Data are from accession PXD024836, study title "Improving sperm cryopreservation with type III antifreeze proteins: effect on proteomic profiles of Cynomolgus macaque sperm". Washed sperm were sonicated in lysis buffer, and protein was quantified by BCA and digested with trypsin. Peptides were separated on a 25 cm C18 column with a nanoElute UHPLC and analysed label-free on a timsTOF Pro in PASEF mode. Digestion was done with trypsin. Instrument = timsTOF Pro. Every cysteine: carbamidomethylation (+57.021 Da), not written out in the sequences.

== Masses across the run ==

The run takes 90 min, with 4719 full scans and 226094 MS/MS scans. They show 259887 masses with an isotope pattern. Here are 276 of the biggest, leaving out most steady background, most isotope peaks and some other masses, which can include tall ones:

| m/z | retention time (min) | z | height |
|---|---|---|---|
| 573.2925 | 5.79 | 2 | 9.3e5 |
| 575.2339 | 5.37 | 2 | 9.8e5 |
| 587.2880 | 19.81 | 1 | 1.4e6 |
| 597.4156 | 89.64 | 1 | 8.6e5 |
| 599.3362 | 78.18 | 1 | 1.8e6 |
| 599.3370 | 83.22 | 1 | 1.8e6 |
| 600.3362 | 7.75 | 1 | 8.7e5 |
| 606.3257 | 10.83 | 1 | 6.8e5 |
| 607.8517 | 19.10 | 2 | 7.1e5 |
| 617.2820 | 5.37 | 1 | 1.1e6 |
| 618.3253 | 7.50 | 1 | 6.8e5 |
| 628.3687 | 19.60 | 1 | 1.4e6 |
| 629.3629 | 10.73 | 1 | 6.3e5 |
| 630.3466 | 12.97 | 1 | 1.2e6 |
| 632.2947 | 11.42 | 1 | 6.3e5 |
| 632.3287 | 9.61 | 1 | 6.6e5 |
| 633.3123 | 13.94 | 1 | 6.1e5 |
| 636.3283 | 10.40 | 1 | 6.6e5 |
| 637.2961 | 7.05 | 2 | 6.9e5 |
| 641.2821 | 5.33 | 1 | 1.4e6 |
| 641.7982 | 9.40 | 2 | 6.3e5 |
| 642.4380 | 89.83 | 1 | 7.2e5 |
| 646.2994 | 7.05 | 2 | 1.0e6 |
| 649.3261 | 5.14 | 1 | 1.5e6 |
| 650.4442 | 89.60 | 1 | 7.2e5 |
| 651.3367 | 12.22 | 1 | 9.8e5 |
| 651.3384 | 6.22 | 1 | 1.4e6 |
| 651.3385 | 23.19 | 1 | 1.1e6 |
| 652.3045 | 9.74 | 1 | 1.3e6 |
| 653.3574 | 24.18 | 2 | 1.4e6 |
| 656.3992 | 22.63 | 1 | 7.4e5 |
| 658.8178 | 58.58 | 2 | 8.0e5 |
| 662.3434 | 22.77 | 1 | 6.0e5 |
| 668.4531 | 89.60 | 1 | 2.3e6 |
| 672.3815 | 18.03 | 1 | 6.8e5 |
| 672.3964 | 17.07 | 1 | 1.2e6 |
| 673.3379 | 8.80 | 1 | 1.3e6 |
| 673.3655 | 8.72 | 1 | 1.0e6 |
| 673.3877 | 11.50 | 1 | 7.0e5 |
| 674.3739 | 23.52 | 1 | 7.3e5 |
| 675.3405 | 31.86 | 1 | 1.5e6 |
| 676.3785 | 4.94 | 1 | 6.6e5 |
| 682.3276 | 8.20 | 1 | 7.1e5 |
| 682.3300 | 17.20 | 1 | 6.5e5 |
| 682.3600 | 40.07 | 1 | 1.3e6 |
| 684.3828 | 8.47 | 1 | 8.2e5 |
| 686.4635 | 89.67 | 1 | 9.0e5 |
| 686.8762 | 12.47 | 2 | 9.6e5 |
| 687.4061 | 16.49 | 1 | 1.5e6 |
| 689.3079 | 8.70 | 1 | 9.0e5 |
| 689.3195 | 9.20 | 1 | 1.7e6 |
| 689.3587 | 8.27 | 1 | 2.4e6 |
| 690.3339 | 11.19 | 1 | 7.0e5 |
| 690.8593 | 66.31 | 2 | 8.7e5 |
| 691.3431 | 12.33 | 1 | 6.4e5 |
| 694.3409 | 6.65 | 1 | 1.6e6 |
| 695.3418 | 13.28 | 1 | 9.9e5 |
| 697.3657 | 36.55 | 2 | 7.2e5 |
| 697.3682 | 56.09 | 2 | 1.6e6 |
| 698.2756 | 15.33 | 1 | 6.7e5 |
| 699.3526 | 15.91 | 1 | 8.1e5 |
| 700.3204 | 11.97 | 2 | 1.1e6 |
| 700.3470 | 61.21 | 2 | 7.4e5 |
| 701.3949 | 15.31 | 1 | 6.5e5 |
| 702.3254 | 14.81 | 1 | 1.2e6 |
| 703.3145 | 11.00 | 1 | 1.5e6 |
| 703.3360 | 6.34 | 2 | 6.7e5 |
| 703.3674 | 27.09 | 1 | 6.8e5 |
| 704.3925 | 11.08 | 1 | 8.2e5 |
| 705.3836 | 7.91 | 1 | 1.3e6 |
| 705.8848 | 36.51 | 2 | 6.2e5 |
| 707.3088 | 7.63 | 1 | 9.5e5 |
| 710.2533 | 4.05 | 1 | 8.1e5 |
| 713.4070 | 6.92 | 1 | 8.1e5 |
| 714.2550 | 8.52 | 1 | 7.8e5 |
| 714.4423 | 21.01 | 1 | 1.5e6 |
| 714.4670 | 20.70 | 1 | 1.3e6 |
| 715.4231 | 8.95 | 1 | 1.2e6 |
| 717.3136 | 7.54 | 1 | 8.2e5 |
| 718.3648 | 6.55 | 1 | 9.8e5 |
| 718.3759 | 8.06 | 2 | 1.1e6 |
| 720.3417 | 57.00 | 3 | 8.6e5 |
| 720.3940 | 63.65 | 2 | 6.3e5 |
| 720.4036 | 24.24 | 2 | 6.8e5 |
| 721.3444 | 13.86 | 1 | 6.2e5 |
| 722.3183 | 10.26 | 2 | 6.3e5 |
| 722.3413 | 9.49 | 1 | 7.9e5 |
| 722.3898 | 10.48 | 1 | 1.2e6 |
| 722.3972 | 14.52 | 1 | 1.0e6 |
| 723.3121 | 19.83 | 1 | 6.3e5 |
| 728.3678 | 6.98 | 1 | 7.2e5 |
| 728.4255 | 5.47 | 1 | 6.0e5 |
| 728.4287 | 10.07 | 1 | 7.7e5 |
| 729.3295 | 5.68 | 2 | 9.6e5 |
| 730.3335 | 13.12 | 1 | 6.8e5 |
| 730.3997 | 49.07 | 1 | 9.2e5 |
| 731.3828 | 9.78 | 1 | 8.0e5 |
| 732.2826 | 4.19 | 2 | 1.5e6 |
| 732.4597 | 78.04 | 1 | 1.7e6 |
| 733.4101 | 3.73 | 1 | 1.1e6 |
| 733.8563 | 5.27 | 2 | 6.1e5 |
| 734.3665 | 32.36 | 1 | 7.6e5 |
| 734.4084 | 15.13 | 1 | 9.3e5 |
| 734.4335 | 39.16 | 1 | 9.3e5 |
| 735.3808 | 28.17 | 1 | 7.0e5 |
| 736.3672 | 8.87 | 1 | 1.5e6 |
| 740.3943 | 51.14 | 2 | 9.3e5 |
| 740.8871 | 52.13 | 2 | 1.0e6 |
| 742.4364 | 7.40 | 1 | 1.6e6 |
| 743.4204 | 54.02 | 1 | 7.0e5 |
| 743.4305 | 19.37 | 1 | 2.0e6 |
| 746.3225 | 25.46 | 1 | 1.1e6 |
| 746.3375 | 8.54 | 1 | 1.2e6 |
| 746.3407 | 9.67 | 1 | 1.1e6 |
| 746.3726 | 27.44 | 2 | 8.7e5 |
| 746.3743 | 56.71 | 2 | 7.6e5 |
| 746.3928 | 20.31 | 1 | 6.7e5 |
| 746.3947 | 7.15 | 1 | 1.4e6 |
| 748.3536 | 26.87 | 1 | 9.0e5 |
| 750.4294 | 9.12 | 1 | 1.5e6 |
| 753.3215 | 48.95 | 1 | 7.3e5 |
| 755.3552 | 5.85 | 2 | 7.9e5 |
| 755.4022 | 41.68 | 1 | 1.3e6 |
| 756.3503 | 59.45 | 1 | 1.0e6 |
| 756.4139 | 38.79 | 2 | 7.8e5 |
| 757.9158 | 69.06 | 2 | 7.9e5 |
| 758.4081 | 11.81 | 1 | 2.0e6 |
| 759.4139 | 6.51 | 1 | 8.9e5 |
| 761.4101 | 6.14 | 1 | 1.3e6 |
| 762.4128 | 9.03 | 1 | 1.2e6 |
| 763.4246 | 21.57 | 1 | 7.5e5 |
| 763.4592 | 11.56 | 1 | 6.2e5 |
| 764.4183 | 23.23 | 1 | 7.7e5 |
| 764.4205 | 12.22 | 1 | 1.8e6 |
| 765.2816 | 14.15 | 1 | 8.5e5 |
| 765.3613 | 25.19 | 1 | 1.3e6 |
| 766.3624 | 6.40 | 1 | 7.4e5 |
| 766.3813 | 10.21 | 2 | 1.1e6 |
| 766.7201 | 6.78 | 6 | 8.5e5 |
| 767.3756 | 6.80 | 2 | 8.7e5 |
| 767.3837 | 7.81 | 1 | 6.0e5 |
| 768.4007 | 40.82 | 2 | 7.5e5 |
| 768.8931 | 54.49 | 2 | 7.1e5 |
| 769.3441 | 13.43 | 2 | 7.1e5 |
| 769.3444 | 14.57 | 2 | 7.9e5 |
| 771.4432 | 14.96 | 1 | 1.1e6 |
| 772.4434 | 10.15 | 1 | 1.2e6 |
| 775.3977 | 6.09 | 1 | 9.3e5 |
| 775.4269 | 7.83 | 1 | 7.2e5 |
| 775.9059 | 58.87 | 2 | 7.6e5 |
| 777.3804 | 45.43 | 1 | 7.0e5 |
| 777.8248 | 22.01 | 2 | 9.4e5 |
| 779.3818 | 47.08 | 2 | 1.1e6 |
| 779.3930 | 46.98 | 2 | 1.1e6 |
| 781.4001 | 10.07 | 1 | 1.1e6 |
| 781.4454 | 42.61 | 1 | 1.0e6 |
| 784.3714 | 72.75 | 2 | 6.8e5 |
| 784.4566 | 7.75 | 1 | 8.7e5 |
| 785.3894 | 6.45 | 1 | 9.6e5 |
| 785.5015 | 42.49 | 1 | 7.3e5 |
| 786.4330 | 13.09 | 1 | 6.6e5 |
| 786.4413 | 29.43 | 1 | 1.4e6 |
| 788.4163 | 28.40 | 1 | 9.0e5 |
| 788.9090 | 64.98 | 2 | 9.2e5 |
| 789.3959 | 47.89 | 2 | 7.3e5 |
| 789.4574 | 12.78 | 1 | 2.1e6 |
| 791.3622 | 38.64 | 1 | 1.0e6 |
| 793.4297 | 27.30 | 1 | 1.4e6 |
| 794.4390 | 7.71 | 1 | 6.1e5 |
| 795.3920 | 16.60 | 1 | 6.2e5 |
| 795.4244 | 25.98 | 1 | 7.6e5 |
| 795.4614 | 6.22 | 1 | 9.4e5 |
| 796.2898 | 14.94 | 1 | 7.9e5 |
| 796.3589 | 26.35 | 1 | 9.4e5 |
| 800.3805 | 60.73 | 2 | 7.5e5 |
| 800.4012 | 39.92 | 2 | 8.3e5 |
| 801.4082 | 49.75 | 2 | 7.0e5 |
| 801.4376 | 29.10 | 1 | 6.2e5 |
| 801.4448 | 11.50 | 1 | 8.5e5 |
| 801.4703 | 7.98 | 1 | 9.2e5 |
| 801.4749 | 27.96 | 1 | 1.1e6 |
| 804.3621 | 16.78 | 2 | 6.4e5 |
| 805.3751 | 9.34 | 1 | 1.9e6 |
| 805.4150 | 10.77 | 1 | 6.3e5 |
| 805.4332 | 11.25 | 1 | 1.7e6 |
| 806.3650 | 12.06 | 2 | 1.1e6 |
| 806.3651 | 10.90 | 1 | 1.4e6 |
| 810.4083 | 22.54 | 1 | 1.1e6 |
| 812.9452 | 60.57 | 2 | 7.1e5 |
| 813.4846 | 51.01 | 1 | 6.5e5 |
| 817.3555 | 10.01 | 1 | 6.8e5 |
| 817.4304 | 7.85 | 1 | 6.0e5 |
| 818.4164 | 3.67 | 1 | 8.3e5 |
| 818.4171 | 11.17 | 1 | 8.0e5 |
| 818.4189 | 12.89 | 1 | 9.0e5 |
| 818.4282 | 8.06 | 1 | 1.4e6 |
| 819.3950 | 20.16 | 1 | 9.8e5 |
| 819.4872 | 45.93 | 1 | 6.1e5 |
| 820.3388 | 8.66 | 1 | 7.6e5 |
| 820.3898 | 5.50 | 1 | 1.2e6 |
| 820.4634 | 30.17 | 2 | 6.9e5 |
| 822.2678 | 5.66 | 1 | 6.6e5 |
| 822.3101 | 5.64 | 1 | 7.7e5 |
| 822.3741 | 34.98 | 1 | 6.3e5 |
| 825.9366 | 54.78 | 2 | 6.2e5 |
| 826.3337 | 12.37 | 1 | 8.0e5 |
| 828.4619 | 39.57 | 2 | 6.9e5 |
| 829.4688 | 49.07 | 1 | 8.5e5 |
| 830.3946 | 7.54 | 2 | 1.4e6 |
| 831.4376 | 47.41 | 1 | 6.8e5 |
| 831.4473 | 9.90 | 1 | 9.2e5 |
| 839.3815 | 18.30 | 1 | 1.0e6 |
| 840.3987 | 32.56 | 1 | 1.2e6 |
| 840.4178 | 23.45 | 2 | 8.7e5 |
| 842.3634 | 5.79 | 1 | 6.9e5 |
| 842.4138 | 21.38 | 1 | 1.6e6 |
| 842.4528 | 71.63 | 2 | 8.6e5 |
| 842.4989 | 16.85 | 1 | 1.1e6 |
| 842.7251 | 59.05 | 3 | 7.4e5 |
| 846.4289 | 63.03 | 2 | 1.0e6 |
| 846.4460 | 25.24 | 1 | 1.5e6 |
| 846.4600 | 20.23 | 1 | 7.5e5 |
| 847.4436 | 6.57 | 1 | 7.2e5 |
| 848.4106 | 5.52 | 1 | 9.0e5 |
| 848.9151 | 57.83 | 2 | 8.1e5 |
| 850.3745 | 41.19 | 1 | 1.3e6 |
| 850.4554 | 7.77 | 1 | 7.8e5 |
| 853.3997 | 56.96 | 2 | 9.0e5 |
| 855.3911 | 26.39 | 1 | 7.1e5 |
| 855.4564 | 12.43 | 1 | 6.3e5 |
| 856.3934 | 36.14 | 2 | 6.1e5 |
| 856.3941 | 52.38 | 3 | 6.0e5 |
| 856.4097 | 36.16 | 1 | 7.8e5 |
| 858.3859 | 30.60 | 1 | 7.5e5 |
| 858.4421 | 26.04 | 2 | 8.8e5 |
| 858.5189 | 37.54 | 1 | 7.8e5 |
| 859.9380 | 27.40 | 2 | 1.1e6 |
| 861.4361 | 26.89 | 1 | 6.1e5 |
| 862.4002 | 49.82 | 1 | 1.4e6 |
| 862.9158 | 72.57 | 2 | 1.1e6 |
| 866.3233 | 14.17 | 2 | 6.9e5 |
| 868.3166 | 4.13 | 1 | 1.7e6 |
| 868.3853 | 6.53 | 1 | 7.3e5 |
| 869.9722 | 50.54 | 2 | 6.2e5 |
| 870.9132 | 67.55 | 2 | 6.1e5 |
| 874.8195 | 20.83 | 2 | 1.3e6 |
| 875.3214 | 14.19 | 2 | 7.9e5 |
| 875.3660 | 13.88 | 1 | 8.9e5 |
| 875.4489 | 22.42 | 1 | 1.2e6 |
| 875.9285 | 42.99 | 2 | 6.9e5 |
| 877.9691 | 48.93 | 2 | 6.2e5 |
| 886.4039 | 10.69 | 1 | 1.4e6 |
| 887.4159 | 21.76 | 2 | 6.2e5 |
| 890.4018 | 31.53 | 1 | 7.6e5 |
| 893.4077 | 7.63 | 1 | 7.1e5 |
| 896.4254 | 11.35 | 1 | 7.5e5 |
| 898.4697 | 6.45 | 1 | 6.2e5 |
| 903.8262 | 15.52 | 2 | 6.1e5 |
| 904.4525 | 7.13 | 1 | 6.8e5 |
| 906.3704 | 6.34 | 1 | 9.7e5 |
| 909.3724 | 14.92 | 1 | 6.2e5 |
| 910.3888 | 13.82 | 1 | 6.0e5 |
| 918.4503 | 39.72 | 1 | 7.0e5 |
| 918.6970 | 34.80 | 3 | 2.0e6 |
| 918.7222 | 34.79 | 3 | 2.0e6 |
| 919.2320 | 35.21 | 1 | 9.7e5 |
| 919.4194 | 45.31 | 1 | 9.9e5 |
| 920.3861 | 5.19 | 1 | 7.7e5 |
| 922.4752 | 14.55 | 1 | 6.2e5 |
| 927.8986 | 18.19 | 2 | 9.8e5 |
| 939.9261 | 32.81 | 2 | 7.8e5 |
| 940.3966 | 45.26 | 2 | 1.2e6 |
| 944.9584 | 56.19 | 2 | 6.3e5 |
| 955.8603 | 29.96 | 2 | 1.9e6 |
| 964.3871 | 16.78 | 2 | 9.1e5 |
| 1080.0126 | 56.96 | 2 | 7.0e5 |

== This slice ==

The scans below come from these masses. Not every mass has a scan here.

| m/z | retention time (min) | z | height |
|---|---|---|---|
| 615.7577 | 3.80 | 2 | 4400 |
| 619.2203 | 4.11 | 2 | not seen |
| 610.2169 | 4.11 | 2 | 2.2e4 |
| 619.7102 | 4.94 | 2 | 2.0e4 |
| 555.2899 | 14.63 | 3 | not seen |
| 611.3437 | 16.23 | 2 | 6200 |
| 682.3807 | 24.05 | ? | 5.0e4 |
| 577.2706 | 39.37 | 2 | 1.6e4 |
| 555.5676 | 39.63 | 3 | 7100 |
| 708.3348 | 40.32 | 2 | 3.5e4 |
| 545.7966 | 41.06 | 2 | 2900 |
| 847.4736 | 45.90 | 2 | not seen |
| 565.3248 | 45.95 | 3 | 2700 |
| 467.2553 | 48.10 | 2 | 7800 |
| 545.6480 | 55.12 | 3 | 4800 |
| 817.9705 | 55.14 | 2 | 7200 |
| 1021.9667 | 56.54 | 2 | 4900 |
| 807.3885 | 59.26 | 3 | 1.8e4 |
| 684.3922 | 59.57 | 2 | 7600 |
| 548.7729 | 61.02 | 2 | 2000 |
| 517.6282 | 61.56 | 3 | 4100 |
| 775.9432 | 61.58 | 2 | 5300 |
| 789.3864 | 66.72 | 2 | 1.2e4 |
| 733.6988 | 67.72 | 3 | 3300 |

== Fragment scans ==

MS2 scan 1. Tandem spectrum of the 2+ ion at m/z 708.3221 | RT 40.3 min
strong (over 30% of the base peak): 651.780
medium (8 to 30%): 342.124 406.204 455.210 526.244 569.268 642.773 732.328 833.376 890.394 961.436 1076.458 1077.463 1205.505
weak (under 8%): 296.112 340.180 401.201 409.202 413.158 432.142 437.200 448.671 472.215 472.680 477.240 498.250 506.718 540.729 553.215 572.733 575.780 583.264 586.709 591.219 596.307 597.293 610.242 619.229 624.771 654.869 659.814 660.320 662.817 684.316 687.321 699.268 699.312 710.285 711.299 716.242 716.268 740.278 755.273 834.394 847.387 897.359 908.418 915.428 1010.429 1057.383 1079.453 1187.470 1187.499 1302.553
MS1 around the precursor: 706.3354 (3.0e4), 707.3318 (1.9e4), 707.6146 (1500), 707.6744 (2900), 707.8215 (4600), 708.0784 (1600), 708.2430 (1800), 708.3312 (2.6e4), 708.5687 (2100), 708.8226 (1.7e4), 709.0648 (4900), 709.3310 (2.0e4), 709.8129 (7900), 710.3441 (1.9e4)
Putative IDs:
#1 LPEDAGTYYCVK 0.99
Peak assignments: 406.204 = y3, 569.268 = y4, 732.328 = y5, 833.376 = y6, 890.394 = y7, 961.436 = y8, 1076.458 = y9, 1205.505 = y10, 1302.553 = y11, 651.780 = y11(2+), 340.180 = b3, 455.210 = b4, 526.244 = b5, 583.264 = b6, 684.316 = b7, 847.387 = b8, 1010.429 = b9, 472.215 = y8-H2O(2+), 1187.499 = y10-H2O, 642.773 = y11-H2O(2+), 437.200 = b4-H2O, 498.250 = a5, 699.312 = p-H2O(2+), 342.124 = int. PED, 1077.463 = y9 isotope

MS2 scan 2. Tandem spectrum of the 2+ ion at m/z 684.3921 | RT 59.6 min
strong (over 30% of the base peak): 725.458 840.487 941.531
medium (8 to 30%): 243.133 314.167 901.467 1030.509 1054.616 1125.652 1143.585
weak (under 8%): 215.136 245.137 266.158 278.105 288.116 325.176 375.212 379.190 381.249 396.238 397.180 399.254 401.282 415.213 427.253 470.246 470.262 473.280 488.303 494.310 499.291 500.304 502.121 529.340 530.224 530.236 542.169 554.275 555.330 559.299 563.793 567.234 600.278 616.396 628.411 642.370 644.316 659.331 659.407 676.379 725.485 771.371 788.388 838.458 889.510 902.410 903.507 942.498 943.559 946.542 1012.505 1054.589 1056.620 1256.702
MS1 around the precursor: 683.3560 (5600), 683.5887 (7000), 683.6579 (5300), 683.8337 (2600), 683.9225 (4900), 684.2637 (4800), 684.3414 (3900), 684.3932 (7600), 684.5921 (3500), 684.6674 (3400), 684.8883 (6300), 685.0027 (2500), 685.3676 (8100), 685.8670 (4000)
Putative IDs:
#1 LEAITDPVQLLR 0.99
Peak assignments: 401.282 = y3, 529.340 = y4, 628.411 = y5, 725.458 = y6, 840.487 = y7, 941.531 = y8, 1054.616 = y9, 1125.652 = y10, 243.133 = b2, 314.167 = b3, 427.253 = b4, 215.136 = a2, 399.254 = a4, 415.213 = int. EAIT

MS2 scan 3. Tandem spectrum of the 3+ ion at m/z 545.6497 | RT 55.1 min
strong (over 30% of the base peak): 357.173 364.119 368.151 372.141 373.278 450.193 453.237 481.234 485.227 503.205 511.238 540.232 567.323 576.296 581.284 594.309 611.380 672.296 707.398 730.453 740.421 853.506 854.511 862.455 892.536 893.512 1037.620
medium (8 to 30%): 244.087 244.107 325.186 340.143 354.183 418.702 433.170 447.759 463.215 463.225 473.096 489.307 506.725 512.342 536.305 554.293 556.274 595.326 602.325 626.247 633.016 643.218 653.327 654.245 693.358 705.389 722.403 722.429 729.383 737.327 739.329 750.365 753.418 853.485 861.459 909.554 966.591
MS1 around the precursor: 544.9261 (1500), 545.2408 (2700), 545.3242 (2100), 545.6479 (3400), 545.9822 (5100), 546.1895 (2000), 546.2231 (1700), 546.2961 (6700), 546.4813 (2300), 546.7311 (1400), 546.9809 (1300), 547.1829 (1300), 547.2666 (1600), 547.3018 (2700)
Putative IDs:
#1 INEQLALLETHLLK 0.99
Peak assignments: 373.278 = y3, 611.380 = y5, 740.421 = y6, 853.506 = y7, 966.591 = y8, 1037.620 = y9, 357.173 = b3, 485.227 = b4, 722.403 = y6-H2O, 340.143 = b3-NH3, 581.284 = b5-NH3, 368.151 = int. ETH, 481.234 = int. LETH

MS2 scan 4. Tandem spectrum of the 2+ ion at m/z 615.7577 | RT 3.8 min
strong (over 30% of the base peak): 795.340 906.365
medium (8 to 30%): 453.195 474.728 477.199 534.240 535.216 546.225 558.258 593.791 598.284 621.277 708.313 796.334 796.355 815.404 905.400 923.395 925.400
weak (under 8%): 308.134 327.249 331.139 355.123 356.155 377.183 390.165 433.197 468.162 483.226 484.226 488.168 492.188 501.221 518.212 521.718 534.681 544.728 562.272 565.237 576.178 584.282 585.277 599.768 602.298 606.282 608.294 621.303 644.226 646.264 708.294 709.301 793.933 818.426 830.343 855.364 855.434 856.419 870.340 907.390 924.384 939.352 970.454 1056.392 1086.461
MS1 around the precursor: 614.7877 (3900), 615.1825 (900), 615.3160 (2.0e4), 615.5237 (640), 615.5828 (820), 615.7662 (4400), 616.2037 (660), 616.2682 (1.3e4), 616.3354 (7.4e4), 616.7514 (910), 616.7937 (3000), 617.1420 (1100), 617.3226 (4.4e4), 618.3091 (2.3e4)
Putative IDs:
#1 GSYQSSSTEER 0.99
Peak assignments: 433.197 = y3, 534.240 = y4, 621.277 = y5, 708.313 = y6, 795.340 = y7, 923.395 = y8, 1086.461 = y9, 1056.392 = b10, 905.400 = y8-H2O, 906.365 = y8-NH3, 453.195 = y8-H2O(2+), 535.216 = y9-NH3(2+)

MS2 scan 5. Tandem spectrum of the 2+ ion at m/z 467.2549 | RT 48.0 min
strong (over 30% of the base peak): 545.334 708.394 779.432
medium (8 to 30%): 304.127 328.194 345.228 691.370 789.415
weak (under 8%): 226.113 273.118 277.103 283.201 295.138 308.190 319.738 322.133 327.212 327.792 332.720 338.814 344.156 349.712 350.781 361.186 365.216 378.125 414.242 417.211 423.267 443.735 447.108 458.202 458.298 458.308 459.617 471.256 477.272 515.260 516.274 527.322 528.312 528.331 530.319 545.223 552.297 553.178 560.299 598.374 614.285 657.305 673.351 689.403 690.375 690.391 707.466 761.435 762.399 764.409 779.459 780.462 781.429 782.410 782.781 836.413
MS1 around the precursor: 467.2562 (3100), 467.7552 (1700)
Putative IDs: no peptide assigned

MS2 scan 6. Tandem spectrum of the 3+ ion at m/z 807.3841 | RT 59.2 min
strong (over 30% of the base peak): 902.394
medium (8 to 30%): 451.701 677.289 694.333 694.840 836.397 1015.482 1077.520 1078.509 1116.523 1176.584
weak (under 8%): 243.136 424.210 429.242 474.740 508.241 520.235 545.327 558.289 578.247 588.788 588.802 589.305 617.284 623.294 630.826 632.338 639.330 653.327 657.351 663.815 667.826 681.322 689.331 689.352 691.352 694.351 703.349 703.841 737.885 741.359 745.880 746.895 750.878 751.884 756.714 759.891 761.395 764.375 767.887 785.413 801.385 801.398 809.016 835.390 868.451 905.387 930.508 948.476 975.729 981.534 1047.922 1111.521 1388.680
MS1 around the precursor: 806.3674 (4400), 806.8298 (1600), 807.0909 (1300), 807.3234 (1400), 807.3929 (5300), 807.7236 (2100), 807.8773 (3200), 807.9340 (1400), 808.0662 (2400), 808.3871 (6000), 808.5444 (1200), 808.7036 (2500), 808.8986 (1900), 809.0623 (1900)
Putative IDs:
#1 KDEFPFALEVQTLPQTCDGPK 0.99
Peak assignments: 677.289 = y6, 902.394 = y8, 451.701 = y8(2+), 1015.482 = y9, 508.241 = y9(2+), 1116.523 = y10, 520.235 = b4, 617.284 = b5, 835.390 = b7, 948.476 = b8, 474.740 = b8(2+), 1077.520 = b9, 1176.584 = b10, 588.802 = b10(2+), 703.349 = b12(2+), 759.891 = b13(2+), 663.815 = y12-NH3(2+), 1388.680 = b12-NH3, 694.351 = b12-H2O(2+), 694.840 = b12-NH3(2+), 750.878 = b13-H2O(2+), 801.398 = p-H2O(3+), 558.289 = int. PFALE, 657.351 = int. PFALEV

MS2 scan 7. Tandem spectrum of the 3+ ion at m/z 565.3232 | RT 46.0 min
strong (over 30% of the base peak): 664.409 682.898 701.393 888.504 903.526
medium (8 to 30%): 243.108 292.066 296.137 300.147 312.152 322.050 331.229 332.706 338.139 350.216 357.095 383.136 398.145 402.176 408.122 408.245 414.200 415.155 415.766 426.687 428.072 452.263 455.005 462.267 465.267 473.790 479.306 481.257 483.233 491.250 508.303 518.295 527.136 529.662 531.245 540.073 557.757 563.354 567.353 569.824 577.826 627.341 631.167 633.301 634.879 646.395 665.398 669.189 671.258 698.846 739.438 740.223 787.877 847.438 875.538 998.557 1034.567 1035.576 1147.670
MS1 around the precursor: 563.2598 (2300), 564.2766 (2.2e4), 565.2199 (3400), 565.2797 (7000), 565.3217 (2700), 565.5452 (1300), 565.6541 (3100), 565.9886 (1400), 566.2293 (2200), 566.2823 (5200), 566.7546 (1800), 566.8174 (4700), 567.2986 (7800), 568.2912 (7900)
Putative IDs:
#1 SELPIRPVTPAAMLAK 0.90
Peak assignments: 331.229 = y3, 462.267 = y4, 701.393 = y7, 998.557 = y10, 577.826 = y11(2+), 682.898 = y13(2+), 739.438 = y14(2+), 312.152 = b3-H2O, 563.354 = int. PIRPV, 664.409 = int. PIRPVT

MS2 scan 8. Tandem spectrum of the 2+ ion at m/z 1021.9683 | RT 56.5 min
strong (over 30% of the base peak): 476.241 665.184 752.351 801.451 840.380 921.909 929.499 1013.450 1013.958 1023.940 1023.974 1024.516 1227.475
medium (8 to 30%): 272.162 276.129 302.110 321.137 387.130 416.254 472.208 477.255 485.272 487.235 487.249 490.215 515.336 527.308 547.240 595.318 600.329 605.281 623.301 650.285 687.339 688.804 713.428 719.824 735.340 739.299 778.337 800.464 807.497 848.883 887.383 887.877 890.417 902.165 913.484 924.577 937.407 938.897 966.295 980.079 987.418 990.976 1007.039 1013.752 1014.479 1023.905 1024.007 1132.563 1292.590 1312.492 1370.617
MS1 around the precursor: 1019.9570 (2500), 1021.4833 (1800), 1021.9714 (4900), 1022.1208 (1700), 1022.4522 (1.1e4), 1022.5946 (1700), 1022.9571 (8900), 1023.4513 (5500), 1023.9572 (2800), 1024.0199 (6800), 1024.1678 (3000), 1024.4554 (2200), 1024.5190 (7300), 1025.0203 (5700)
Putative IDs:
#1 SLFQFECDSESPTVQLR 0.99
Peak assignments: 416.254 = y3, 515.336 = y4, 713.428 = y6, 800.464 = y7, 929.499 = y8, 921.909 = y15(2+), 476.241 = b4, 623.301 = b5, 752.351 = b6, 735.340 = b6-NH3, 1312.492 = b11-H2O, 595.318 = a5, 1013.450 = p-NH3(2+), 1013.958 = p-NH3(2+) isotope

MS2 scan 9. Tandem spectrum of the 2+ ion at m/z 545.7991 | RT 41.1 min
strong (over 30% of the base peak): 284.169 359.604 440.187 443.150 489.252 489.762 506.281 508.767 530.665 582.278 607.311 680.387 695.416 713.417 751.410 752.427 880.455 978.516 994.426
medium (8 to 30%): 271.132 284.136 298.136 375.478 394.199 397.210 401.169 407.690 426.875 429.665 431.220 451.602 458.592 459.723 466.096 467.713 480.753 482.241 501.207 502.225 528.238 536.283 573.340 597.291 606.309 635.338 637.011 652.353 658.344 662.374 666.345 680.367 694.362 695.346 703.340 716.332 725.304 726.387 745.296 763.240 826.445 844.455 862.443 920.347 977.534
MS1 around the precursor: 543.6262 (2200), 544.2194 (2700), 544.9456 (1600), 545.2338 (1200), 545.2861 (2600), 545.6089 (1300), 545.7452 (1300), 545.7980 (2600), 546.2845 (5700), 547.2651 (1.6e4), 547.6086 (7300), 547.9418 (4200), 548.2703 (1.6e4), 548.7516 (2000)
Putative IDs:
#1 LPEAPWIHK 0.99
Peak assignments: 284.169 = y2, 680.387 = y5, 751.410 = y6, 880.455 = y7, 977.534 = y8, 489.252 = y8(2+), 694.362 = b6, 862.443 = y7-H2O, 480.753 = y8-NH3(2+)

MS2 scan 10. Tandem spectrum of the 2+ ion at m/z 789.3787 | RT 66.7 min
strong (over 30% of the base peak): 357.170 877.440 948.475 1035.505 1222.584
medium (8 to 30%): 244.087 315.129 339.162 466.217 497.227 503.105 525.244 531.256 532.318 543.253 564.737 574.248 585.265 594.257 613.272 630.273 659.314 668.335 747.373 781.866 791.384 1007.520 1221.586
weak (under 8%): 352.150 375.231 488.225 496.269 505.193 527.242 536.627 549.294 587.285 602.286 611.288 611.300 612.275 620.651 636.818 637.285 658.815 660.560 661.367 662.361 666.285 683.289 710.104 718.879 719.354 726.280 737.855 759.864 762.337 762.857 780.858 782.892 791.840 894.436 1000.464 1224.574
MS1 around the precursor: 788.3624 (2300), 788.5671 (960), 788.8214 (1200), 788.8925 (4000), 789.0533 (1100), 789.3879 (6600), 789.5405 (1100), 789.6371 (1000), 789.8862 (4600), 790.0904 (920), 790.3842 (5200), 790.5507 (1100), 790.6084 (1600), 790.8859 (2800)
Putative IDs:
#1 ENIWSASEEMLLR 0.99
Peak assignments: 532.318 = y4, 661.367 = y5, 877.440 = y7, 948.475 = y8, 1035.505 = y9, 1221.586 = y10, 611.300 = y10(2+), 357.170 = b3, 543.253 = b4, 602.286 = y10-H2O(2+), 339.162 = b3-H2O, 525.244 = b4-H2O, 612.275 = b5-H2O, 780.858 = p-NH3(2+), 1222.584 = y10 isotope

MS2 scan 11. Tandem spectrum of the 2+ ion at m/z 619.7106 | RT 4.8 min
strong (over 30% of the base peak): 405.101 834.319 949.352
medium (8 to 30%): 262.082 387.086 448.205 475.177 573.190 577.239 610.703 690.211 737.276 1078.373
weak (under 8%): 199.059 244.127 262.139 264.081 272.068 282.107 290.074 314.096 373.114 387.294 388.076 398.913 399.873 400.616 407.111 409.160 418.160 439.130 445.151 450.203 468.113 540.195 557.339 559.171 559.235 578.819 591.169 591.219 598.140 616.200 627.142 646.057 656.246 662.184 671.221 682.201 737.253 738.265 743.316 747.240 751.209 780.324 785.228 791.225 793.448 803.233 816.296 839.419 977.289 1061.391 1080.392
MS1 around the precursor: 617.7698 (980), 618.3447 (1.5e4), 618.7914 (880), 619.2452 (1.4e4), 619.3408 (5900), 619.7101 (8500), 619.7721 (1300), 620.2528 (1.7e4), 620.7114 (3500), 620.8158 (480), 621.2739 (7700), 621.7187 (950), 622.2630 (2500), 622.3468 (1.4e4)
Putative IDs:
#1 CEDPCEGEN(+0.98)K 0.99
Peak assignments: 262.139 = y2, 448.205 = y4, 577.239 = y5, 737.276 = y6, 834.319 = y7, 949.352 = y8, 475.177 = y8(2+), 1078.373 = y9, 290.074 = b2, 405.101 = b3, 662.184 = b5, 791.225 = b6, 977.289 = b8, 244.127 = y2-H2O, 559.235 = y5-H2O, 816.296 = y7-H2O, 409.160 = y7-NH3(2+), 272.068 = b2-H2O, 387.086 = b3-H2O, 262.082 = a2, 610.703 = p-H2O(2+), 373.114 = int. DPC, 573.190 = int. PCEGE

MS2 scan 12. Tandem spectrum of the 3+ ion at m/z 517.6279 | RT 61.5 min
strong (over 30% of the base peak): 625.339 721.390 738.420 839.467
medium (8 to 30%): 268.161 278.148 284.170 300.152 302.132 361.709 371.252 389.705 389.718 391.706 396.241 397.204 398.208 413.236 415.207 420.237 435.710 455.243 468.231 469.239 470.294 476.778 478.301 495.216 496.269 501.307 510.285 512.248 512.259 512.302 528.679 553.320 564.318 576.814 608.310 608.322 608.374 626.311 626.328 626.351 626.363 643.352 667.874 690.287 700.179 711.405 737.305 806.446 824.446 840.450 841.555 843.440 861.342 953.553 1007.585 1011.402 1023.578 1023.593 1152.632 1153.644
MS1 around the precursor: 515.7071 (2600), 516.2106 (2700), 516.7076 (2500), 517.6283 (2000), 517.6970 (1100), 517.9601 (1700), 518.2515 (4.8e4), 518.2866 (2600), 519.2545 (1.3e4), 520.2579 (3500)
Putative IDs:
#1 ISVVEALTLLNNHK 0.99
Peak assignments: 284.170 = y2, 398.208 = y3, 512.259 = y4, 625.339 = y5, 738.420 = y6, 839.467 = y7, 420.237 = y7(2+), 476.778 = y8(2+), 1023.593 = y9, 512.302 = y9(2+), 1152.632 = y10, 576.814 = y10(2+), 626.351 = y11(2+), 608.310 = y5-NH3, 721.390 = y6-NH3, 510.285 = b5-H2O, 300.152 = int. VEA, 413.236 = int. VEAL

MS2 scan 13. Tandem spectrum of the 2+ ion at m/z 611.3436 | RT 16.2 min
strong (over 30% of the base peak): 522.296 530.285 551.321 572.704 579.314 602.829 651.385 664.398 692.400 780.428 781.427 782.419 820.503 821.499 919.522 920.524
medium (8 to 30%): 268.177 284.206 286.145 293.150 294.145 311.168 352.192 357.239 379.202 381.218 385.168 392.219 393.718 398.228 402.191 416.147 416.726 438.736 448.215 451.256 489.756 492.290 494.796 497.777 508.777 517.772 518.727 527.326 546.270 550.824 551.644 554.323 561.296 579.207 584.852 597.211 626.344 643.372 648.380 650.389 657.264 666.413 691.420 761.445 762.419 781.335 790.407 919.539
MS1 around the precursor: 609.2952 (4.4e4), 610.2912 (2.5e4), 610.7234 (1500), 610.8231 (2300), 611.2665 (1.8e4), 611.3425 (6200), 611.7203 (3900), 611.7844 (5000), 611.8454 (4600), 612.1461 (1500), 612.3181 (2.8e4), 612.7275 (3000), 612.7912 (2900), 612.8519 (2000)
Putative IDs:
#1 GIGTLHLKPTAN 0.75
#2 another sequence or form 0.25
Peak assignments: 402.191 = y4, 530.285 = y5, 643.372 = y6, 780.428 = y7, 497.777 = y9(2+), 579.314 = b6, 692.400 = b7, 820.503 = b8, 385.168 = y4-NH3, 626.344 = y6-NH3, 762.419 = y7-H2O, 517.772 = y10-NH3(2+), 311.168 = b4-H2O, 561.296 = b6-H2O, 551.321 = a6, 602.829 = p-NH3(2+), 352.192 = int. TLH

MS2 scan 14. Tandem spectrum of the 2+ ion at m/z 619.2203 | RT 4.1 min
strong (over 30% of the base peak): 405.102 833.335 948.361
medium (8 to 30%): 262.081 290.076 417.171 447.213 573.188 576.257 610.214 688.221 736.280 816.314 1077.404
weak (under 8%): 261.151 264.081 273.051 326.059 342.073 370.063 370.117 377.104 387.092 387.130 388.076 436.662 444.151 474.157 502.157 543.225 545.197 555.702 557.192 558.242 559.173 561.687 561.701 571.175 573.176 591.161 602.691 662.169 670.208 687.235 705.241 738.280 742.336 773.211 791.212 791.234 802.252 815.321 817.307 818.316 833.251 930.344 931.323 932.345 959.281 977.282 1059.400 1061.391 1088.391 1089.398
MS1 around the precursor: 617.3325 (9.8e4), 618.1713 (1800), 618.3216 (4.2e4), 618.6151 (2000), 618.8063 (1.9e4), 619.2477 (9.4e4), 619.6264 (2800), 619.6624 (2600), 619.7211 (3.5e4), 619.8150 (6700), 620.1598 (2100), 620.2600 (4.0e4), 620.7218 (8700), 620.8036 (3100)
Against scan 11, the neutral mass is about 0.98 Da lighter. Recurring here: scan 11's b2, b3, b6 and b8. Moved by the same mass: scan 11's y2 to 261.151, y4 to 447.213, y5 to 576.257, y6 to 736.280, y7 to 833.335.
Putative IDs:
#1 CEDPCEGENK 0.99
Peak assignments: 261.151 = y2, 447.213 = y4, 576.257 = y5, 736.280 = y6, 833.335 = y7, 417.171 = y7(2+), 948.361 = y8, 1077.404 = y9, 290.076 = b2, 405.102 = b3, 502.157 = b4, 791.234 = b6, 977.282 = b8, 558.242 = y5-H2O, 815.321 = y7-H2O, 816.314 = y7-NH3, 930.344 = y8-H2O, 931.323 = y8-NH3, 1059.400 = y9-H2O, 387.092 = b3-H2O, 773.211 = b6-H2O, 959.281 = b8-H2O, 262.081 = a2, 377.104 = a3, 474.157 = a4, 610.214 = p-H2O(2+), 387.130 = int. PCE, 444.151 = int. PCEG, 573.188 = int. PCEGE, 687.235 = int. PCEGEN

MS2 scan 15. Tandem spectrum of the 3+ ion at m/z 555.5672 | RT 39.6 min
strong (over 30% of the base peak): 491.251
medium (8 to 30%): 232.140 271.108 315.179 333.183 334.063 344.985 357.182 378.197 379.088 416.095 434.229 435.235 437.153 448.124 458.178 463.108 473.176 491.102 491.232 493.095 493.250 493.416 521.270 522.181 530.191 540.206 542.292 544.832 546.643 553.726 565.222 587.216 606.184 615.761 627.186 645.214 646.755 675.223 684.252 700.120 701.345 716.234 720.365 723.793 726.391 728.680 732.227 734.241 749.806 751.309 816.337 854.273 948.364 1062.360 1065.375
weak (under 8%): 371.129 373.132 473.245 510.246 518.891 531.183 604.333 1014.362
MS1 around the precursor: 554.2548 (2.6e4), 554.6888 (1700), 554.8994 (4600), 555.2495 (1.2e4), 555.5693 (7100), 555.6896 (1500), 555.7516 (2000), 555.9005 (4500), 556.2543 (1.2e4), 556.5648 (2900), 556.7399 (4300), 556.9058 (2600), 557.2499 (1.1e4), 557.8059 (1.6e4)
Putative IDs:
#1 FDEYEDFDFGVGPK 0.30
#2 another sequence or form 0.70
Peak assignments: 491.232 = y9(2+), 684.252 = b5

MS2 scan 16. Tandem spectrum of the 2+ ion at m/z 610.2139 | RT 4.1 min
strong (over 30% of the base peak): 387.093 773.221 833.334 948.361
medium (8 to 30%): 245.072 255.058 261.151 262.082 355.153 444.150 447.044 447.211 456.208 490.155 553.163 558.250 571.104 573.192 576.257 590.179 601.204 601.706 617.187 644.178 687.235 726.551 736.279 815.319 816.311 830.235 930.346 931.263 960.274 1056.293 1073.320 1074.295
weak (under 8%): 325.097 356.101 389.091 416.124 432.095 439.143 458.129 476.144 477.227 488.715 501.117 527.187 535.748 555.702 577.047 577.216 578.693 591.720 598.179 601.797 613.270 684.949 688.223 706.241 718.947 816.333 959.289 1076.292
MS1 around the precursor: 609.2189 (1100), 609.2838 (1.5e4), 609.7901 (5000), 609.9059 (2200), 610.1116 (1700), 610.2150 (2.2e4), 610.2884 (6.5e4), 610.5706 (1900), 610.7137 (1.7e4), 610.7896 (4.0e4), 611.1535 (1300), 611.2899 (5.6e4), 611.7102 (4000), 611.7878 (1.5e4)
Against scan 14, this peptide measures about 18.01 Da lighter. The peaks in common include that scan's y2, y4, y5, y6, y7 and y8. Shifted by that mass: scan 14's b3 to 387.093, b6 to 773.221, b8 to 959.289.
Putative IDs:
#1 CE(-18.01)DPCEGENK 0.80
#2 CED(-18.01)PCEGENK 0.10
Peak assignments for the first candidate: 261.151 = y2, 447.211 = y4, 576.257 = y5, 736.279 = y6, 833.334 = y7, 948.361 = y8, 387.093 = b3, 644.178 = b5, 773.221 = b6, 830.235 = b7, 959.289 = b8, 1073.320 = b9, 558.250 = y5-H2O, 815.319 = y7-H2O, 816.311 = y7-NH3, 930.346 = y8-H2O, 1056.293 = b9-NH3, 601.204 = p-H2O(2+), 601.706 = p-NH3(2+), 444.150 = int. PCEG, 573.192 = int. PCEGE, 687.235 = int. PCEGEN

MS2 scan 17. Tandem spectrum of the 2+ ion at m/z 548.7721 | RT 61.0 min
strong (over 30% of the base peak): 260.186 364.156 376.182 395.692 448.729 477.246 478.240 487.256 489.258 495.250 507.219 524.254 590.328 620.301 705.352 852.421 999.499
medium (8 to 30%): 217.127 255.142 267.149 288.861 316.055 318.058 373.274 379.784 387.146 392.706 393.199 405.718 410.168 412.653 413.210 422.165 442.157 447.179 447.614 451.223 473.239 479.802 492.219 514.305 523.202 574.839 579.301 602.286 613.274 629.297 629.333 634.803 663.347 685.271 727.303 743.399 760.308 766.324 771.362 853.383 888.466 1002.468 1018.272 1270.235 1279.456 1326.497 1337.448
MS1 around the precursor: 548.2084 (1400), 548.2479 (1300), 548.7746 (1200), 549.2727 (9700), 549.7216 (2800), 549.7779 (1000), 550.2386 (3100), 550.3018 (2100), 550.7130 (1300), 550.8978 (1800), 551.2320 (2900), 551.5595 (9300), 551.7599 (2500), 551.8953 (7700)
Putative IDs:
#1 PFFDILCGK 0.99
Peak assignments: 477.246 = y4, 590.328 = y5, 705.352 = y6, 852.421 = y7, 507.219 = b4, 620.301 = b5, 602.286 = b5-H2O, 376.182 = int. FDI, 410.168 = int. FFD

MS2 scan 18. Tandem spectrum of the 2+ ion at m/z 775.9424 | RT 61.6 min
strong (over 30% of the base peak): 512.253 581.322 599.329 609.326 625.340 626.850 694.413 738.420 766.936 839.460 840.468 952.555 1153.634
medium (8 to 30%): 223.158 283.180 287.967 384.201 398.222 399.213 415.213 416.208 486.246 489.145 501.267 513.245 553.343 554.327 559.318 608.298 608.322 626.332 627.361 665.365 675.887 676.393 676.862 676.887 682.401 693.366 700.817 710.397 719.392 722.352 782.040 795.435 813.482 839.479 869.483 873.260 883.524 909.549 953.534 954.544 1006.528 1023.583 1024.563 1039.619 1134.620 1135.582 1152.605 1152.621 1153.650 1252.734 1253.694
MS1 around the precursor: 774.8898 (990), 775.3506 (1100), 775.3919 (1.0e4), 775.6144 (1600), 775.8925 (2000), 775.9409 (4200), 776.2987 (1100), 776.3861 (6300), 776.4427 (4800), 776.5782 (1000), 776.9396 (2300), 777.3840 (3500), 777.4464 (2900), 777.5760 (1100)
The same neutral mass as scan 12, at another charge and at about the same time. Shared peaks include scan 12's y4, y5, y6, y7, y9 and y10.
Putative IDs:
#1 ISVVEALTLLNNHK 0.99
Peak assignments: 398.222 = y3, 512.253 = y4, 625.340 = y5, 738.420 = y6, 839.479 = y7, 952.555 = y8, 1023.583 = y9, 1152.621 = y10, 675.887 = y12(2+), 719.392 = y13(2+), 599.329 = b6, 813.482 = b8, 1039.619 = b10, 608.322 = y5-NH3, 1134.620 = y10-H2O, 1135.582 = y10-NH3, 710.397 = y13-H2O(2+), 581.322 = b6-H2O, 694.413 = b7-H2O, 766.936 = p-H2O(2+), 415.213 = int. SVVE, 676.393 = y12(2+) isotope, 1153.634 = y10 isotope

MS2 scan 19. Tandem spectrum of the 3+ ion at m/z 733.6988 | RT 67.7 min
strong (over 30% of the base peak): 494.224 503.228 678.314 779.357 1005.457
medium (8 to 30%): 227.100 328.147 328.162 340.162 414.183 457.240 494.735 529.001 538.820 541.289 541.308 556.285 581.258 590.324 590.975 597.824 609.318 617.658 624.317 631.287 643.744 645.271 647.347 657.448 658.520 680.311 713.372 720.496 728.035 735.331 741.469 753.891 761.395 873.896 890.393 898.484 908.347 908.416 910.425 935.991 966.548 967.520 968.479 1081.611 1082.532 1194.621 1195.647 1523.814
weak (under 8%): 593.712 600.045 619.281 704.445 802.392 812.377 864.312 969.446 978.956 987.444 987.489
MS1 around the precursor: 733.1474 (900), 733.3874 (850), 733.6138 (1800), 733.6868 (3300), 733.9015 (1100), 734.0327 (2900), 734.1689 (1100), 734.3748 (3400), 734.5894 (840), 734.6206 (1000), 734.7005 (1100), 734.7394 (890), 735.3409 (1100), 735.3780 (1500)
Putative IDs:
#1 LLGVAHLFDLDPETPAN(+0.98)GYR 0.80
#2 another sequence or form 0.20
Peak assignments: 581.258 = y5, 678.314 = y6, 779.357 = y7, 908.416 = y8, 1005.457 = y9, 503.228 = y9(2+), 704.445 = b7, 966.548 = b9, 1194.621 = b11, 597.824 = b11(2+), 761.395 = b14(2+), 890.393 = y8-H2O, 987.444 = y9-H2O, 494.224 = y9-H2O(2+), 728.035 = p-NH3(3+), 227.100 = int. PE, 328.147 = int. PET

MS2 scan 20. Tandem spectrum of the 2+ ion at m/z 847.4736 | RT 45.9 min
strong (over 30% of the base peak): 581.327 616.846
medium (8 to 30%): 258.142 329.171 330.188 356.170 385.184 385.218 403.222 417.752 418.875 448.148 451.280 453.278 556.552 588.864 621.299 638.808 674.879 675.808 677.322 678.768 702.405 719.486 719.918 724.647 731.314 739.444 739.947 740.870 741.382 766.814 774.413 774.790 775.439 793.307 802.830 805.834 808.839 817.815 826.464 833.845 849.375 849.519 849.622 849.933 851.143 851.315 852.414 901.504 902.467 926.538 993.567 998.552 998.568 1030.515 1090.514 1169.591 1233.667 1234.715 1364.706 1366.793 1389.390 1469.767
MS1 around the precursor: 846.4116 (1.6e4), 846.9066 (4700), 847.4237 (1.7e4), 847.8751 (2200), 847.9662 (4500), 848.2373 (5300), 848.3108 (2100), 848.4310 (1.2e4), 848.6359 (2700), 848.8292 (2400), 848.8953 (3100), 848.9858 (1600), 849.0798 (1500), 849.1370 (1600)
Putative IDs:
#1 SELPIRPVTPAAMLAK 0.55
#2 another sequence or form 0.45
Peak assignments: 901.504 = y9, 998.568 = y10, 739.444 = y14(2+), 993.567 = b9, 581.327 = b11(2+), 616.846 = b12(2+), 774.413 = b15(2+), 775.439 = b7-H2O, 739.947 = y14(2+) isotope

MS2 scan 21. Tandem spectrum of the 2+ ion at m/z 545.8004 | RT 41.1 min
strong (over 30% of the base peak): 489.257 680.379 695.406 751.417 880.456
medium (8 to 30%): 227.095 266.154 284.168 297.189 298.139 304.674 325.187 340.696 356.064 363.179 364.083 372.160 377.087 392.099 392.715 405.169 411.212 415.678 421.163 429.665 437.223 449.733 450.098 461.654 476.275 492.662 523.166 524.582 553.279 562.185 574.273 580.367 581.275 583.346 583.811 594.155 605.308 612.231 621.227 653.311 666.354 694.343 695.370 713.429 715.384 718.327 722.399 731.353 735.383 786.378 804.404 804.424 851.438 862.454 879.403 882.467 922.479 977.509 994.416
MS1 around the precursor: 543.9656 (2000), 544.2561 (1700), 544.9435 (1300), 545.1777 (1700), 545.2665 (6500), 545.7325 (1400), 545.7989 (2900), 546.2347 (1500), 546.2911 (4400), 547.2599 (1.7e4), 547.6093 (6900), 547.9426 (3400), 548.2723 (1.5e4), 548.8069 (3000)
The same precursor as scan 9 and at about the same time. The peaks in common include scan 9's y2, y5, y6, y7 and y8(2+).
Putative IDs:
#1 LPEAPWIHK 0.99
Peak assignments: 284.168 = y2, 680.379 = y5, 340.696 = y5(2+), 751.417 = y6, 880.456 = y7, 977.509 = y8, 489.257 = y8(2+), 694.343 = b6, 862.454 = y7-H2O, 666.354 = a6, 298.139 = int. PEA, 437.223 = int. WIH

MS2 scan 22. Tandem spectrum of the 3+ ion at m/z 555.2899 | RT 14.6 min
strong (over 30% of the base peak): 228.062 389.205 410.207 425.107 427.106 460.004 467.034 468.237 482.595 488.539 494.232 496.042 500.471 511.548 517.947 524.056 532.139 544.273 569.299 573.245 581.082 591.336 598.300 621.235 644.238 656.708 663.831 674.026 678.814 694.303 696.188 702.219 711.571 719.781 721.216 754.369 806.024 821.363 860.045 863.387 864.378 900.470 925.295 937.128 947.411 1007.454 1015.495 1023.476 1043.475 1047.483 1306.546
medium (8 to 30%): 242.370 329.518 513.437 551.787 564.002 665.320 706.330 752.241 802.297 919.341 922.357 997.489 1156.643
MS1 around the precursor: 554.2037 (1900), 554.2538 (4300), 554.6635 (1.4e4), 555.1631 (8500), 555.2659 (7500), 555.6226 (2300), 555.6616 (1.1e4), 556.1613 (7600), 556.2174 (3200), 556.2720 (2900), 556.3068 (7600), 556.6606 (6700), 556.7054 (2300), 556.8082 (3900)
Putative IDs: no reliable match

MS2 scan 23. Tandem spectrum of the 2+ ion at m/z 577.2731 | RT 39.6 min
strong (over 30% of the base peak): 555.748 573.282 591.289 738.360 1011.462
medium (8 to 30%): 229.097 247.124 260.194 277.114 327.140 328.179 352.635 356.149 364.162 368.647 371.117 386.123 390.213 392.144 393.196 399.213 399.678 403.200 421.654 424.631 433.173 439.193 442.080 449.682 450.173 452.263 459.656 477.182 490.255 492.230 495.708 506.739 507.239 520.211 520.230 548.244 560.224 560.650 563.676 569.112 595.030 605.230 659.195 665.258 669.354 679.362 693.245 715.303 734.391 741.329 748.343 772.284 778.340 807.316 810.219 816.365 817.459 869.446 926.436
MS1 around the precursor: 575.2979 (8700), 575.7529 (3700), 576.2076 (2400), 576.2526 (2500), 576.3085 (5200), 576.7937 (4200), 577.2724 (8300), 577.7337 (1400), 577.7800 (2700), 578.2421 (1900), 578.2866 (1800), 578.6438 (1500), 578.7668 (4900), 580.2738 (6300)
Putative IDs:
#1 AAGS(-18.01)FFEDLSK 0.35
#2 another sequence or form 0.65
Peak assignments: 591.289 = y5, 738.360 = y6, 1011.462 = y9, 807.316 = b8, 573.282 = y5-H2O, 392.144 = int. FED

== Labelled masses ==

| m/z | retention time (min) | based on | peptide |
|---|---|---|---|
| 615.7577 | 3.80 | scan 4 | GSYQSSSTEER |
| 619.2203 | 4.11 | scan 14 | CEDPCEGENK |
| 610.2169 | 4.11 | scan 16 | CE(-18.01)DPCEGENK (site uncertain) |
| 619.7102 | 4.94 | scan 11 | CEDPCEGEN(+0.98)K |
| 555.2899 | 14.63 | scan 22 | unknown |
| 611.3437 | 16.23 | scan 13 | GIGTLHLKPTAN (uncertain) |
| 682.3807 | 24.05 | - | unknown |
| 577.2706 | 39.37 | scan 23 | AAGS(-18.01)FFEDLSK (only a guess) |
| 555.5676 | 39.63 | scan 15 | FDEYEDFDFGVGPK (only a guess) |
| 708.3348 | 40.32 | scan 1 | LPEDAGTYYCVK |
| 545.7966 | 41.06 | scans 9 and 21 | LPEAPWIHK |
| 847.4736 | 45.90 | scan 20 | SELPIRPVTPAAMLAK (uncertain) |
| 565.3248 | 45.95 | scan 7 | SELPIRPVTPAAMLAK |
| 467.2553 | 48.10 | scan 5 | unknown |
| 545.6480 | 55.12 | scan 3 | INEQLALLETHLLK |
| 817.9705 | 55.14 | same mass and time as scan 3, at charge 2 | INEQLALLETHLLK |
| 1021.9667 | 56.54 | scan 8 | SLFQFECDSESPTVQLR |
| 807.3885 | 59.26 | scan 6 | KDEFPFALEVQTLPQTCDGPK |
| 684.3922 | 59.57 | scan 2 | LEAITDPVQLLR |
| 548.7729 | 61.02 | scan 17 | PFFDILCGK |
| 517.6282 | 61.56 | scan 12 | ISVVEALTLLNNHK |
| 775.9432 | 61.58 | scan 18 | ISVVEALTLLNNHK |
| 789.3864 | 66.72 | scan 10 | ENIWSASEEMLLR |
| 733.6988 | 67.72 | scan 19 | LLGVAHLFDLDPETPAN(+0.98)GYR (uncertain) |